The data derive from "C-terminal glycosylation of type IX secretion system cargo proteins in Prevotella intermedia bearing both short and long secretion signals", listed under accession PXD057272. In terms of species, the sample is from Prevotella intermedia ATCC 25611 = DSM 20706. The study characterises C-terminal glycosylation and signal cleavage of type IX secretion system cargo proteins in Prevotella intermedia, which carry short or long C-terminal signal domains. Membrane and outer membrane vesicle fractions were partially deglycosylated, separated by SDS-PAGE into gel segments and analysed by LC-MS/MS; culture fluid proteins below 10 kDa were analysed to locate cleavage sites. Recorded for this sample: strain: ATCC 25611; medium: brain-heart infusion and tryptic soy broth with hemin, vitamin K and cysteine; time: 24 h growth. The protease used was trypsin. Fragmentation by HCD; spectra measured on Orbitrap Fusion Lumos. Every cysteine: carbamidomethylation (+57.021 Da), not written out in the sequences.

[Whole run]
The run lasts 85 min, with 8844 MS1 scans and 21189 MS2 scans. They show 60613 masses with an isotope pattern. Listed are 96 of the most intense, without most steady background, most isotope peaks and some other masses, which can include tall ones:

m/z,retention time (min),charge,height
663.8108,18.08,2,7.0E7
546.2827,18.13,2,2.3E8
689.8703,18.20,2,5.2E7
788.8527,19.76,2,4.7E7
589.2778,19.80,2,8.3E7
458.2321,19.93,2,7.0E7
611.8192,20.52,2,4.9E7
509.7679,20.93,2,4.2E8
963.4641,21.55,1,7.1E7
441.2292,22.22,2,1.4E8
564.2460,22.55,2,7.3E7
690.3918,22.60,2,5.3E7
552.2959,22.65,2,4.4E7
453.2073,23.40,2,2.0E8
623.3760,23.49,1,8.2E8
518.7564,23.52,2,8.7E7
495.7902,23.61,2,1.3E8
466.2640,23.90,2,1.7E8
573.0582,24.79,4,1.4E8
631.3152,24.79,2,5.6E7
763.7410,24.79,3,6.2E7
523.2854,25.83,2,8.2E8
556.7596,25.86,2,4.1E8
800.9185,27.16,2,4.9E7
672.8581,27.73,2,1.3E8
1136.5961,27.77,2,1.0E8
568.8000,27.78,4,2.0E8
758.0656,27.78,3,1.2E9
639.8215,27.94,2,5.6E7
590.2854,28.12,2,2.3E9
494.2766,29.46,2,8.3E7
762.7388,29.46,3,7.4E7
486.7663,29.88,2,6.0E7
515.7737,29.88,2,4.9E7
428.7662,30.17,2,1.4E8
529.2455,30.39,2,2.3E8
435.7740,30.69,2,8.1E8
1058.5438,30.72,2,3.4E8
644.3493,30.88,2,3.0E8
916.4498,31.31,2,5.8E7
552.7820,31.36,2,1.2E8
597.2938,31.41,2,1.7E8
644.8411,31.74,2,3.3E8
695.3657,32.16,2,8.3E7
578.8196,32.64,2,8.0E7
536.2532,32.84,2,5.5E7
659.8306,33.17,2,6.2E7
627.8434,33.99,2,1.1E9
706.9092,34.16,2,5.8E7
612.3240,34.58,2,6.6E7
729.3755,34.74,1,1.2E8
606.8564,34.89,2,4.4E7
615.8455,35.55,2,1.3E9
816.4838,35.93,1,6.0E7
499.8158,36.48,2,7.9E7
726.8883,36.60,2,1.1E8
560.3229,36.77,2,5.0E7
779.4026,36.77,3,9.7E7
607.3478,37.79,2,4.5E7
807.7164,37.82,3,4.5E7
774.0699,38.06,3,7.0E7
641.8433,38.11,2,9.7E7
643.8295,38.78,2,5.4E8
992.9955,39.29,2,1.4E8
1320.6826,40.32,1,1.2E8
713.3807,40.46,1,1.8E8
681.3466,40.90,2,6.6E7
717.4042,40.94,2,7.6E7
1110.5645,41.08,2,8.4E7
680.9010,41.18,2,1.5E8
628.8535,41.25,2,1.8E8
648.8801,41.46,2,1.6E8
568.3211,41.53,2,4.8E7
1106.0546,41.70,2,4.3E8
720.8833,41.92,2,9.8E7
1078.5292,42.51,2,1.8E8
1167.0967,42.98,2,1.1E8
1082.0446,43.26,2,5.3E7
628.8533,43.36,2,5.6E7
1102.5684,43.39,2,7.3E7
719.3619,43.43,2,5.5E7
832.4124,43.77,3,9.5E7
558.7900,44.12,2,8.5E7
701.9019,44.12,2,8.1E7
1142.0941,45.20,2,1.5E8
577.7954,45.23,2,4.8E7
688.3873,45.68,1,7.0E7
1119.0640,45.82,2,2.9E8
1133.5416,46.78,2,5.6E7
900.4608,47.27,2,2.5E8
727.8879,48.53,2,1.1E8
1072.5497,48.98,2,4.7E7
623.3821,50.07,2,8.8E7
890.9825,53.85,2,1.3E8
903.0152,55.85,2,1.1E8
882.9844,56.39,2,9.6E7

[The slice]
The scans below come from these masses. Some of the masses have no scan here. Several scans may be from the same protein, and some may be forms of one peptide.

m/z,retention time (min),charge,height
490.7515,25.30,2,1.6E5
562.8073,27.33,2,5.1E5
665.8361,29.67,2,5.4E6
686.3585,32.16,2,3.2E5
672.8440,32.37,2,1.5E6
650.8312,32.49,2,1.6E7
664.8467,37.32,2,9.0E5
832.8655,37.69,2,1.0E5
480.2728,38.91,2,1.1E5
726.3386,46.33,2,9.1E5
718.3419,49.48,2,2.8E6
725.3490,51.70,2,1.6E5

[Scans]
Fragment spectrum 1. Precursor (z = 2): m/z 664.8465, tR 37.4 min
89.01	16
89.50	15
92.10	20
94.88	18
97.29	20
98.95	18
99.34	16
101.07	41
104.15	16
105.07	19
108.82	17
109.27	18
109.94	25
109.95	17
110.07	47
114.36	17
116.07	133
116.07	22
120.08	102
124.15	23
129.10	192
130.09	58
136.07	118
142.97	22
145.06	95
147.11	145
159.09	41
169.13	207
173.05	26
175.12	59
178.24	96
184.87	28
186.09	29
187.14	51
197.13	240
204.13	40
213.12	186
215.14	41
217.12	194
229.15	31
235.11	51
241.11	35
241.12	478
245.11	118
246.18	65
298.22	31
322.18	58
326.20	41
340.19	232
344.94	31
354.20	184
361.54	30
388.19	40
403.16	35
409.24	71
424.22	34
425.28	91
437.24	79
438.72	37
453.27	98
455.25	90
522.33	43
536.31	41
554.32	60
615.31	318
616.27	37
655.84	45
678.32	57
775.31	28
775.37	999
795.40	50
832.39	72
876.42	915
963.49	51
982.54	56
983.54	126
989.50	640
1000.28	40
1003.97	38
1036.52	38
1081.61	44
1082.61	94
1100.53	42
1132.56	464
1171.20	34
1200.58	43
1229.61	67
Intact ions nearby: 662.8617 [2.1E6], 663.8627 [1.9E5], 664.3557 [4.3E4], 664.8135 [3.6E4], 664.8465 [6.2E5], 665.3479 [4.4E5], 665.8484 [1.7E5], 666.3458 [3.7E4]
Likeliest peptide: VPE(me)ITPTQE(me)MR (fairly high)
Annotated peaks:
- 101.07: Imm-Q
- 169.13: a2
- 175.12: y1
- 187.14: int IT-CO
- 197.13: b2
- 213.12: int PE(me)-CO
- 215.14: int IT
- 241.12: int PE(me)
- 322.18: b3-H2O
- 340.19: b3
- 354.20: int PE(me)I
- 388.19: y6^2+
- 403.16: int QE(me)M
- 425.28: a4
- 438.72: y7^2+
- 453.27: b4
- 455.25: int PE(me)IT
- 554.32: b5
- 615.31: y10^2+
- 655.84: precursor-H2O^2+
- 678.32: y5
- 775.37: y6
- 876.42: y7
- 989.50: y8
- 1132.56: y9
- 1229.61: y10

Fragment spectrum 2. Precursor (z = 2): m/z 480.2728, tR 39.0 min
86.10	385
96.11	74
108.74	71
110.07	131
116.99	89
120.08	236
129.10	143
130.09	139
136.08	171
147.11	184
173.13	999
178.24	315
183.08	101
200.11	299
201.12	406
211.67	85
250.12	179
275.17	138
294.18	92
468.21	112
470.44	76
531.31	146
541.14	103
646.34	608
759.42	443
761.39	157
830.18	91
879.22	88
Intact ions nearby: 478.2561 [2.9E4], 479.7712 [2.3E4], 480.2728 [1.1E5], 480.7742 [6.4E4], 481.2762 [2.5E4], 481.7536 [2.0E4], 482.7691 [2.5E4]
Likeliest peptide: SLIDE(me)LGAK (fairly high)
Annotated peaks:
- 86.10: Imm-L/I
- 129.10: y1-H2O
- 130.09: y1-NH3
- 147.11: y1
- 173.13: a2
- 201.12: b2
- 275.17: y3
- 531.31: y5
- 646.34: y6
- 759.42: y7

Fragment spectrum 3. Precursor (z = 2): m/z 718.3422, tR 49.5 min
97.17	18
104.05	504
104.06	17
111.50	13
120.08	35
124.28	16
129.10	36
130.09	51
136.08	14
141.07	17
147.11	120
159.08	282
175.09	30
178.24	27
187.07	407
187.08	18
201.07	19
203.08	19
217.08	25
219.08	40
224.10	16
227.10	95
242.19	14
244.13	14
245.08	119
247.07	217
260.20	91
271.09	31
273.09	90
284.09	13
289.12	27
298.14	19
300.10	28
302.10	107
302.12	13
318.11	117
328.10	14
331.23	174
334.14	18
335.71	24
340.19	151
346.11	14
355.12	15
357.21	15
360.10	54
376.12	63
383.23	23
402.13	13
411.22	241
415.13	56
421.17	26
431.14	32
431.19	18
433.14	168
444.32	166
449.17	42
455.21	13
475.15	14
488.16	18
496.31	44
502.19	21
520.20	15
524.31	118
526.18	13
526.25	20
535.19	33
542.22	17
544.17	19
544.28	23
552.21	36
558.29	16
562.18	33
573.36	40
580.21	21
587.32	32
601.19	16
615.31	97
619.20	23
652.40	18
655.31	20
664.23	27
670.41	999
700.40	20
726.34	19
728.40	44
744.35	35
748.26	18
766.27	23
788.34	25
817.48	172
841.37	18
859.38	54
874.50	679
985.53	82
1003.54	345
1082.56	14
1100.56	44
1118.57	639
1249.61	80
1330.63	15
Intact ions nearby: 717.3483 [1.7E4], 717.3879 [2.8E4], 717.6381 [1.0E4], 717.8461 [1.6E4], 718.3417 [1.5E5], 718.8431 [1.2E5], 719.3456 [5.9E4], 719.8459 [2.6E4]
Likeliest peptide: DAMDEGFPELAIK (high)
Annotated peaks:
- 104.05: Imm-M
- 120.08: Imm-F
- 129.10: y1-H2O
- 130.09: y1-NH3
- 147.11: y1
- 159.08: a2
- 175.09: int AM-CO
- 187.07: b2
- 203.08: int AM
- 217.08: int DE-CO
- 219.08: int MD-CO
- 227.10: int PE
- 242.19: y2-H2O
- 245.08: int DE
- 247.07: int MD
- 260.20: y2
- 284.09: int DEG-H2O
- 300.10: b3-H2O
- 302.10: int DEG
- 318.11: b3
- 331.23: y3
- 334.14: int EGF
- 335.71: y6^2+
- 340.19: int PEL
- 376.12: int MDE
- 411.22: int PELA
- 415.13: b4-H2O
- 431.19: int EGFP
- 433.14: b4
- 444.32: y4
- 449.17: int DEGF
- 524.31: int PELAI
- 544.17: b5-H2O
- 562.18: b5
- 573.36: y5
- 601.19: b6-H2O
- 619.20: b6
- 652.40: y6-H2O
- 670.41: y6
- 748.26: b7-H2O
- 766.27: b7
- 817.48: y7
- 874.50: y8
- 985.53: y9-H2O
- 1003.54: y9
- 1100.56: y10-H2O
- 1118.57: y10
- 1249.61: y11

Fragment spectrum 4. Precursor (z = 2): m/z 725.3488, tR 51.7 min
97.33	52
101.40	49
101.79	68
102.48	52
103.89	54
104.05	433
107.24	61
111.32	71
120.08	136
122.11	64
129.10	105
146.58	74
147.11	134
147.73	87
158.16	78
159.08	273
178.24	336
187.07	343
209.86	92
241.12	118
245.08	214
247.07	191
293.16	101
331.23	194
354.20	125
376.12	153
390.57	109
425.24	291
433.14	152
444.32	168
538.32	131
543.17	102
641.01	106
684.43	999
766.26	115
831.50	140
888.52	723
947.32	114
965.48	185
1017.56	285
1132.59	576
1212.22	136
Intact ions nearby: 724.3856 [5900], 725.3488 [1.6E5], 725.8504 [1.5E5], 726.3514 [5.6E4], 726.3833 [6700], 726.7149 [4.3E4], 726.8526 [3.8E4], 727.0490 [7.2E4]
Against scan 3, the neutral mass is about 14.01 Da heavier. Shared peaks include scan 3's b2, b4, b7, y1, y3 and y4. Shifted by that mass: scan 3's y6 to 684.43, y7 to 831.50, y8 to 888.52, y9 to 1017.56, y10 to 1132.59.
Likeliest peptide: DAMDEGFPE(me)LAIK (fairly high)
Annotated peaks:
- 104.05: Imm-M
- 120.08: Imm-F
- 129.10: y1-H2O
- 147.11: y1
- 159.08: a2
- 187.07: b2
- 241.12: int PE(me)
- 245.08: int DE
- 247.07: int MD
- 331.23: y3
- 354.20: int PE(me)L
- 376.12: int MDE
- 425.24: int PE(me)LA
- 433.14: b4
- 444.32: y4
- 538.32: int PE(me)LAI
- 684.43: y6
- 766.26: b7
- 831.50: y7
- 888.52: y8
- 1017.56: y9
- 1132.59: y10

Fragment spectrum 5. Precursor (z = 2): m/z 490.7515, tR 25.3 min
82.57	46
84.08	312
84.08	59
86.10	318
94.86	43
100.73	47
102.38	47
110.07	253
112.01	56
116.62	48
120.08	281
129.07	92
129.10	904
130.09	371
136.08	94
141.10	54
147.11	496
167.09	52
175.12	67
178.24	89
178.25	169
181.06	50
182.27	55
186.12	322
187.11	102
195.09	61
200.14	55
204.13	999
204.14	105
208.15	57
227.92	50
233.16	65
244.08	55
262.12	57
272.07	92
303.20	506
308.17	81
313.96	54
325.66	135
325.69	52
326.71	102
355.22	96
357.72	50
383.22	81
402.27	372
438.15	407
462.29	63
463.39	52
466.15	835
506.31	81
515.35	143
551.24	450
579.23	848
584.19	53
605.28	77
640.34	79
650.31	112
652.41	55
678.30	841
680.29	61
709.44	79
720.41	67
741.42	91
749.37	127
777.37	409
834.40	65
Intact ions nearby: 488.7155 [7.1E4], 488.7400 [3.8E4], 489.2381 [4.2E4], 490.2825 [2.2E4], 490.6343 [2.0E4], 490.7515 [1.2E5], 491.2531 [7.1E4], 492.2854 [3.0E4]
Likeliest peptide: (pyro)-QCGHIVVGK (high)
Annotated peaks:
- 84.08: Imm-K-NH3
- 86.10: Imm-L/I
- 110.07: Imm-H
- 129.10: y1-H2O
- 130.09: y1-NH3
- 147.11: y1
- 167.09: int GH-CO
- 186.12: y2-H2O
- 187.11: y2-NH3
- 195.09: int GH
- 204.13: y2
- 244.08: a2
- 272.07: b2
- 303.20: y3
- 308.17: int GHI
- 326.71: y6^2+
- 355.22: y7^2+
- 402.27: y4
- 438.15: a4
- 466.15: b4
- 515.35: y5
- 551.24: a5
- 579.23: b5
- 650.31: a6
- 652.41: y6
- 678.30: b6
- 709.44: y7
- 749.37: a7
- 777.37: b7

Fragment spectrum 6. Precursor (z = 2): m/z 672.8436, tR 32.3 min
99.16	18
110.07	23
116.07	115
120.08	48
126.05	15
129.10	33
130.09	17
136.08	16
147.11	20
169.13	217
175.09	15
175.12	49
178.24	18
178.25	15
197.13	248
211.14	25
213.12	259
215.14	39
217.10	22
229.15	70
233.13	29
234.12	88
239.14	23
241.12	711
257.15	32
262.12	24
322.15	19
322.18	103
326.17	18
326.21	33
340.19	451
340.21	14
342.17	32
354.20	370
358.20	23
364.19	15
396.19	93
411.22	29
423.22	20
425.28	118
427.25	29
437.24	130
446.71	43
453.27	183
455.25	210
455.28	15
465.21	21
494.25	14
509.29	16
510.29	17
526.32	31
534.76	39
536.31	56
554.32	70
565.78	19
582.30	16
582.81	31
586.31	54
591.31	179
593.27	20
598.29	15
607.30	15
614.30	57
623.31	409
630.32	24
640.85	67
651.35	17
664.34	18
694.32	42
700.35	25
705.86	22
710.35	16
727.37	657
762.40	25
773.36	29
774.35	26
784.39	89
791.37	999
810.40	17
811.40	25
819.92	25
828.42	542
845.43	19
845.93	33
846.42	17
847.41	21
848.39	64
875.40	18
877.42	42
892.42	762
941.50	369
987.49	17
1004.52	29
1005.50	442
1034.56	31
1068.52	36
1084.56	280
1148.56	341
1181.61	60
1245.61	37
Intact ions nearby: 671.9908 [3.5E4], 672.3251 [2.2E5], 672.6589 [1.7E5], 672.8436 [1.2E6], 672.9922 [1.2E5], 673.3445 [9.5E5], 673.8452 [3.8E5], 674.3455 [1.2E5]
Relative to scan 1, the neutral mass is about 15.99 Da heavier. The peaks in common include scan 1's b2, b3, b4, b5 and y1. Shifted by that mass, divided by the ion's charge: scan 1's y5 to 694.32, y6 to 791.37, y6^2+ to 396.19, y7 to 892.42, y7^2+ to 446.71.
Likeliest peptide: VPE(me)ITPTQE(me)M(ox)R (fairly high)
Annotated peaks:
- 169.13: a2
- 175.12: y1
- 197.13: b2
- 213.12: int PE(me)-CO
- 215.14: int IT
- 229.15: int E(me)I-CO
- 239.14: int E(me)I-H2O
- 241.12: int PE(me)
- 257.15: int E(me)I
- 322.15: y2
- 322.18: b3-H2O
- 340.19: b3
- 354.20: int PE(me)I
- 358.20: int E(me)IT
- 364.19: y6-CH4SO^2+
- 396.19: y6^2+
- 425.28: a4
- 446.71: y7^2+
- 453.27: b4
- 455.25: int PE(me)IT
- 465.21: y3
- 494.25: y8-H2O^2+
- 526.32: a5
- 536.31: b5-H2O
- 554.32: b5
- 565.78: y9-H2O^2+
- 591.31: y10-CH4SO^2+
- 593.27: y4
- 614.30: y10-H2O^2+
- 623.31: y10^2+
- 630.32: y5-CH4SO
- 640.85: precursor-CH4SO^2+
- 694.32: y5
- 727.37: y6-CH4SO
- 773.36: y6-H2O
- 774.35: y6-NH3
- 791.37: y6
- 828.42: y7-CH4SO
- 875.40: y7-NH3
- 892.42: y7
- 941.50: y8-CH4SO
- 987.49: y8-H2O
- 1005.50: y8
- 1084.56: y9-CH4SO
- 1148.56: y9
- 1181.61: y10-CH4SO
- 1245.61: y10

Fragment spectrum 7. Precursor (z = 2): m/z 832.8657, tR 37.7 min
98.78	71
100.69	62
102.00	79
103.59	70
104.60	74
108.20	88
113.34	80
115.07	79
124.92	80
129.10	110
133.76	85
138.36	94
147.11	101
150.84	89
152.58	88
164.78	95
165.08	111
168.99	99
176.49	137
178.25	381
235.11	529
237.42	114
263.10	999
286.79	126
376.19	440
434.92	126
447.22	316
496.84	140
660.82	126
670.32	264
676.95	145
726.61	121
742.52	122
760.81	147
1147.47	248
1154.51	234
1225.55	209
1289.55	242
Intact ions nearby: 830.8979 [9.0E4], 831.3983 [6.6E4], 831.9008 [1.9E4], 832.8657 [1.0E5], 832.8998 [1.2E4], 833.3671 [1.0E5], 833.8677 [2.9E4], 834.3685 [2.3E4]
Likeliest peptide: DFIAANTM(ox)DYM(ox)VNK (fairly high)
Annotated peaks:
- 129.10: y1-H2O
- 147.11: y1
- 235.11: a2
- 263.10: b2
- 376.19: b3
- 447.22: b4
- 670.32: y5
- 1147.47: y9
- 1154.51: y10-CH4SO
- 1225.55: y11-CH4SO
- 1289.55: y11

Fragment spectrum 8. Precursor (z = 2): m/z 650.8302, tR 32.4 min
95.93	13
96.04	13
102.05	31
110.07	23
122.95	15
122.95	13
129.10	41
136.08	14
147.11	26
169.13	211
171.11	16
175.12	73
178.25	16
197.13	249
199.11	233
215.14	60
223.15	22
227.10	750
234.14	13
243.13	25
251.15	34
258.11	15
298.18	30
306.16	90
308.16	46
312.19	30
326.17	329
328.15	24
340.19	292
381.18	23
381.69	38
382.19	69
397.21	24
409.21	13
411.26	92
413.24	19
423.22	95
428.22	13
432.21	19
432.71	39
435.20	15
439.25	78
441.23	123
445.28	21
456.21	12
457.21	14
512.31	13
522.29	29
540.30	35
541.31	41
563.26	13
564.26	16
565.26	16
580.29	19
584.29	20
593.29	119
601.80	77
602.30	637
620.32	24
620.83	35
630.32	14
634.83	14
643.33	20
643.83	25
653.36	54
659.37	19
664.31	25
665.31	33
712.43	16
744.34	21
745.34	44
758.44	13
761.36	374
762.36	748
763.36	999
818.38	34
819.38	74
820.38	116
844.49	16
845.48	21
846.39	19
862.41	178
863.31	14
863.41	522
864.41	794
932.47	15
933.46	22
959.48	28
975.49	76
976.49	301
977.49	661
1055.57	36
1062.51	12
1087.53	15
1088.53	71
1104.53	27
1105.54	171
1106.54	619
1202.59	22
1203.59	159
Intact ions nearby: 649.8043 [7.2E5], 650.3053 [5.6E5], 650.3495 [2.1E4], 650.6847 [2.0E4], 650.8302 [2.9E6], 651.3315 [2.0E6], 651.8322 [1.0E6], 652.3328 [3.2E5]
Relative to scan 1, this peptide measures about 28.03 Da lighter. Recurring here: scan 1's b2 and y1. Shifted by that mass: scan 1's y9 to 1104.53.
Likeliest peptide: VPEITPTQEMR (high)
Annotated peaks:
- 102.05: Imm-E
- 169.13: a2
- 175.12: y1
- 197.13: b2
- 298.18: a3
- 306.16: y2
- 308.16: b3-H2O
- 312.19: int ITP
- 326.17: b3
- 340.19: int PEI
- 381.18: y6^2+
- 411.26: a4
- 413.24: int ITPT
- 435.20: y3
- 439.25: b4
- 441.23: int PEIT
- 456.21: int PTQE
- 512.31: a5
- 522.29: b5-H2O
- 540.30: b5
- 563.26: y4
- 664.31: y5
- 744.34: y6-NH3
- 761.36: y6
- 862.41: y7
- 975.49: y8
- 977.49: b9-H2O
- 1104.53: y9

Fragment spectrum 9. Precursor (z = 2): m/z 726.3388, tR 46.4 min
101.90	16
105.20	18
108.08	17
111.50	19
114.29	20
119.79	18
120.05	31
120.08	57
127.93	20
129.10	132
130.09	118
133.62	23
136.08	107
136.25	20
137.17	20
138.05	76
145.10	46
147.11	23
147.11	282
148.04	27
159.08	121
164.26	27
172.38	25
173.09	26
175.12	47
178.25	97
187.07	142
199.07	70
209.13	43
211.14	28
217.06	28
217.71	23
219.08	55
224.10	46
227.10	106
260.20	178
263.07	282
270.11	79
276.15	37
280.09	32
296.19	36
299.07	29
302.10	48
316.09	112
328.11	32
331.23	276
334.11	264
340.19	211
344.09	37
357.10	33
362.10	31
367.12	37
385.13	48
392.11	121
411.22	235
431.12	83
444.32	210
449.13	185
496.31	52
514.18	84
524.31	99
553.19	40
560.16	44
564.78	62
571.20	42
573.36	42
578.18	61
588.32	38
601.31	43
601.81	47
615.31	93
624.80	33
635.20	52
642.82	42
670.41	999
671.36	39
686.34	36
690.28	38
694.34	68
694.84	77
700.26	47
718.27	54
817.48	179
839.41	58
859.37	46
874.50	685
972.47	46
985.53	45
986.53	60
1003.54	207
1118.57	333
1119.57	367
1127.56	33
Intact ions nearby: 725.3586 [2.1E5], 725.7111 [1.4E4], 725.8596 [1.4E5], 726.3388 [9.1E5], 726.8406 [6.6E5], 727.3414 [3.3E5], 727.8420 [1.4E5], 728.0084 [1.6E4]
Relative to scan 3, the neutral mass is about 15.99 Da heavier. Recurring here: scan 3's y3, y4, y5, y6, y7, y8, y9 and y10. Shifted by that mass: that scan's b3 to 334.11, b4 to 449.13, b5 to 578.18, b6 to 635.20.
Likeliest peptide: DAM(ox)DEGFPELAIK (high)
Annotated peaks:
- 120.08: Imm-F
- 129.10: y1-H2O
- 130.09: y1-NH3
- 147.11: y1
- 159.08: a2
- 187.07: b2
- 219.08: int AM(ox)
- 227.10: int PE
- 260.20: y2
- 263.07: int M(ox)D
- 270.11: b3-CH4SO
- 302.10: int DEG
- 316.09: b3-H2O
- 331.23: y3
- 334.11: b3
- 340.19: int PEL
- 385.13: b4-CH4SO
- 392.11: int M(ox)DE
- 411.22: int PELA
- 431.12: b4-H2O
- 444.32: y4
- 449.13: b4
- 514.18: b5-CH4SO
- 524.31: int PELAI
- 560.16: b5-H2O
- 571.20: b6-CH4SO
- 573.36: y5
- 578.18: b5
- 624.80: y11-NH3^2+
- 635.20: b6
- 670.41: y6
- 694.34: precursor-CH4SO^2+
- 694.84: precursor-CH4SO^2+ M+1
- 718.27: b7-CH4SO
- 817.48: y7
- 874.50: y8
- 985.53: y9-H2O
- 1003.54: y9
- 1118.57: y10
- 1119.57: y10 M+1

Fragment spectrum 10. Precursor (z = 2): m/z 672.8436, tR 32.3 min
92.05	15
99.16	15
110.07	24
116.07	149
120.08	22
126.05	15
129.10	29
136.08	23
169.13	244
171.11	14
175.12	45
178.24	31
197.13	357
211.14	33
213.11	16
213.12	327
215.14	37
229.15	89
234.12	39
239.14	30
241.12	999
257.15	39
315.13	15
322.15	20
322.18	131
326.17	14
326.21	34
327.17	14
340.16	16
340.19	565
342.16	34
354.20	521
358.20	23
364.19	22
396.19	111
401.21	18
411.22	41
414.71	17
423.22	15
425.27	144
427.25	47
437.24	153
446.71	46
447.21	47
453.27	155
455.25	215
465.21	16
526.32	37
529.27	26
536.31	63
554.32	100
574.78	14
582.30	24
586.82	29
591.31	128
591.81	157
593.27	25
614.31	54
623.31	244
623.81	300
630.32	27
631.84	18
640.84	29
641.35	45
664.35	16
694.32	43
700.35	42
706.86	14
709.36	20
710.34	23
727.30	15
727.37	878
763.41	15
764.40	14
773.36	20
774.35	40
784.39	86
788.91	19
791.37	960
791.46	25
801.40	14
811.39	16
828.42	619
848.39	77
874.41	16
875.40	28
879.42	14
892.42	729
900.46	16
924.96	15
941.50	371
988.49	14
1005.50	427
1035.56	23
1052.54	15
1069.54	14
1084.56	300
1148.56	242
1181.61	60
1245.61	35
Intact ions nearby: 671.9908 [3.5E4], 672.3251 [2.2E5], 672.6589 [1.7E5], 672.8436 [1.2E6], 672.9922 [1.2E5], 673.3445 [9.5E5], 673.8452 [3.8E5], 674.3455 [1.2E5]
Same precursor as scan 6 and at about the same time. The peaks in common include scan 6's y6, y6^2+, y7, y7^2+, y8, y9, y10 and y10^2+.
Likeliest peptide: VPE(me)ITPTQE(me)M(ox)R (fairly high)
Annotated peaks:
- 169.13: a2
- 175.12: y1
- 197.13: b2
- 213.12: int PE(me)-CO
- 215.14: int IT
- 229.15: int E(me)I-CO
- 239.14: int E(me)I-H2O
- 241.12: int PE(me)
- 257.15: int E(me)I
- 322.15: y2
- 322.18: b3-H2O
- 327.17: int PTQ
- 340.19: b3
- 354.20: int PE(me)I
- 358.20: int E(me)IT
- 364.19: y6-CH4SO^2+
- 396.19: y6^2+
- 401.21: y3-CH4SO
- 414.71: y7-CH4SO^2+
- 425.27: a4
- 446.71: y7^2+
- 447.21: y7^2+ M+1
- 453.27: b4
- 455.25: int PE(me)IT
- 465.21: y3
- 526.32: a5
- 529.27: y4-CH4SO
- 536.31: b5-H2O
- 554.32: b5
- 574.78: y9^2+
- 591.31: y10-CH4SO^2+
- 591.81: y10-CH4SO^2+ M+1
- 593.27: y4
- 614.31: y10-H2O^2+
- 623.31: y10^2+
- 623.81: y10^2+ M+1
- 630.32: y5-CH4SO
- 640.84: precursor-CH4SO^2+
- 641.35: precursor-CH4SO^2+ M+1
- 694.32: y5
- 727.37: y6-CH4SO
- 773.36: y6-H2O
- 774.35: y6-NH3
- 791.37: y6
- 828.42: y7-CH4SO
- 874.41: y7-H2O
- 875.40: y7-NH3
- 892.42: y7
- 941.50: y8-CH4SO
- 1005.50: y8
- 1084.56: y9-CH4SO
- 1148.56: y9
- 1181.61: y10-CH4SO
- 1245.61: y10

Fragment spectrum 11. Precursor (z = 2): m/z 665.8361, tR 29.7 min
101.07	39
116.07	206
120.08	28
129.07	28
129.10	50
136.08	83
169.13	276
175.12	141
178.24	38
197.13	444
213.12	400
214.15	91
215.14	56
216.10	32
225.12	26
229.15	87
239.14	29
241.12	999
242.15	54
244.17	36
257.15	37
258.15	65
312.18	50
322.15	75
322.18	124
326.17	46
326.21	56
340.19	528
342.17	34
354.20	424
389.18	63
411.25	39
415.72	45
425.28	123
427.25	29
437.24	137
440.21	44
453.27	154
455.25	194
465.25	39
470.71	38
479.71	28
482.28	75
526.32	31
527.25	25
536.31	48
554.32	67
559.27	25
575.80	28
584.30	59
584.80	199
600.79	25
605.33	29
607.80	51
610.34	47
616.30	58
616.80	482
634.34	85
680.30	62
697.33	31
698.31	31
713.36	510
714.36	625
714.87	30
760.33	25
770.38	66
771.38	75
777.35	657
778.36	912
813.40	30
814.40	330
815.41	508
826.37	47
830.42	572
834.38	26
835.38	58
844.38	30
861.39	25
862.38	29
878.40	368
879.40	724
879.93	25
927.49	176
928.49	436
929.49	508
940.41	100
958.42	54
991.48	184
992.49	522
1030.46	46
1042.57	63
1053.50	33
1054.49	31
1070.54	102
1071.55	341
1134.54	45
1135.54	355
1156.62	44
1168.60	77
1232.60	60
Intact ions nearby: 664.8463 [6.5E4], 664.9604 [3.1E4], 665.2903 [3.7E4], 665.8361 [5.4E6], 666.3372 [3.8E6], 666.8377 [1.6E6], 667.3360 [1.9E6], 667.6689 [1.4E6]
Relative to scan 6, the neutral mass is about 14.02 Da lighter. Shared peaks include that scan's b2, b3, b4, b5, y1 and y2. Moved by the same mass, divided by the ion's charge: that scan's y5 to 680.30, y6 to 777.35, y6^2+ to 389.18, y7 to 878.40, y8 to 991.48.
Likeliest peptide: VPE(me)ITPTQEM(ox)R (fairly high)
Annotated peaks:
- 101.07: Imm-Q
- 169.13: a2
- 175.12: y1
- 197.13: b2
- 258.15: y2-CH4SO
- 322.15: y2
- 322.18: b3-H2O
- 340.19: b3
- 354.20: int PE(me)I
- 389.18: y6^2+
- 425.28: a4
- 453.27: b4
- 455.25: int PE(me)IT
- 526.32: a5
- 536.31: b5-H2O
- 554.32: b5
- 584.30: y10-CH4SO^2+
- 616.30: y10^2+
- 680.30: y5
- 713.36: y6-CH4SO
- 760.33: y6-NH3
- 777.35: y6
- 814.40: y7-CH4SO
- 878.40: y7
- 927.49: y8-CH4SO
- 991.48: y8
- 992.49: b9-NH3
- 1070.54: y9-CH4SO
- 1134.54: y9

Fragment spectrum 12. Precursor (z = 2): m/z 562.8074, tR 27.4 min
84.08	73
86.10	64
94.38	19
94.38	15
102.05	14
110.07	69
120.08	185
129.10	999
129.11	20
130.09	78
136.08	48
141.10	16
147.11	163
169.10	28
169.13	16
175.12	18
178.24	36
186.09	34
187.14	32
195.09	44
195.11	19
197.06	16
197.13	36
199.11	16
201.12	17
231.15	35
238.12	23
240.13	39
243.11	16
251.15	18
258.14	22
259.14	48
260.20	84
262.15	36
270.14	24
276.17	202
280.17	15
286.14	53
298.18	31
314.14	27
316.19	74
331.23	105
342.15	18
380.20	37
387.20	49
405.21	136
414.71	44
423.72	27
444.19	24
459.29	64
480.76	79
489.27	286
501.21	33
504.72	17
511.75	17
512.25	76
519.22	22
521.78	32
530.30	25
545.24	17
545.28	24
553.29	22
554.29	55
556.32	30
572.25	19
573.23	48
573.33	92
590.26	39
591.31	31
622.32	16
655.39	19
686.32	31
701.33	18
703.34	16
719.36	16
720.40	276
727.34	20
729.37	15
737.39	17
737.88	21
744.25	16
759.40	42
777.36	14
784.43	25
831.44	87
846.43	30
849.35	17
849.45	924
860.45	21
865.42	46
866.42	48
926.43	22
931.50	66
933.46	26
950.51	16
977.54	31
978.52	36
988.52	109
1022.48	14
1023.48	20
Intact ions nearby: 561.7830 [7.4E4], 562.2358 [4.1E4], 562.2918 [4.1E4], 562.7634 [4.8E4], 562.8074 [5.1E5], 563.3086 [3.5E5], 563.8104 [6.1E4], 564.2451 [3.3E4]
Likeliest peptide: FKEFNGAALK (high)
Annotated peaks:
- 84.08: Imm-K-NH3
- 86.10: Imm-L/I
- 102.05: Imm-E
- 120.08: Imm-F
- 129.10: y1-H2O
- 130.09: y1-NH3
- 147.11: y1
- 240.13: int KE-H2O
- 243.11: int NGA
- 258.14: int KE
- 259.14: b2-NH3
- 260.20: y2
- 276.17: b2
- 314.14: int NGAA
- 331.23: y3
- 387.20: b3-H2O
- 405.21: b3
- 459.29: y5
- 480.76: y9-NH3^2+
- 489.27: y9^2+
- 554.29: precursor-NH3^2+
- 573.33: y6
- 720.40: y7
- 777.36: b7-NH3
- 831.44: y8-H2O
- 849.45: y8
- 865.42: b8
- 866.42: b8 M+1
- 977.54: y9

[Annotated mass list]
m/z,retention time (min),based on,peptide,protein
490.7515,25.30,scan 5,(pyro)-QCGHIVVGK,Rubrerythrin (A0A2D3N9H1)
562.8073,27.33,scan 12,FKEFNGAALK,Rubrerythrin (A0A2D3N9H1)
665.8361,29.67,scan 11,VPE(me)ITPTQEM(ox)R,Aminopeptidase (A0A1P8JLC5)
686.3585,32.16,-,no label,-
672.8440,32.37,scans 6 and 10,VPE(me)ITPTQE(me)M(ox)R,Aminopeptidase (A0A1P8JLC5)
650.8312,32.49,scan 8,VPEITPTQEMR,Aminopeptidase (A0A1P8JLC5)
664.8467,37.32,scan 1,VPE(me)ITPTQE(me)MR,Aminopeptidase (A0A1P8JLC5)
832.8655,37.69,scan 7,DFIAANTM(ox)DYM(ox)VNK,Aminopeptidase (A0A1P8JLC5)
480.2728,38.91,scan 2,SLIDE(me)LGAK,Aminopeptidase (A0A1P8JLC5)
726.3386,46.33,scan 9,DAM(ox)DEGFPELAIK,Rubrerythrin (A0A2D3N9H1)
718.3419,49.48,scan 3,DAMDEGFPELAIK,Rubrerythrin (A0A2D3N9H1)
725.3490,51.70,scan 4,DAMDEGFPE(me)LAIK,Rubrerythrin (A0A2D3N9H1)

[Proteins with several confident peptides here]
- Scans 1, 2, 6, 7, 8, 10 and 11: 3 peptides of Aminopeptidase (CTM50_04855, A0A1P8JLC5). These scans cover residues 305-324 and 375-388 of its 401 residues.
- Scans 3, 4, 5, 9 and 12: 3 peptides of Rubrerythrin (CTM50_02635, A0A2D3N9H1). These scans cover residues 33-42, 134-146 and 186-194 of its 217 residues.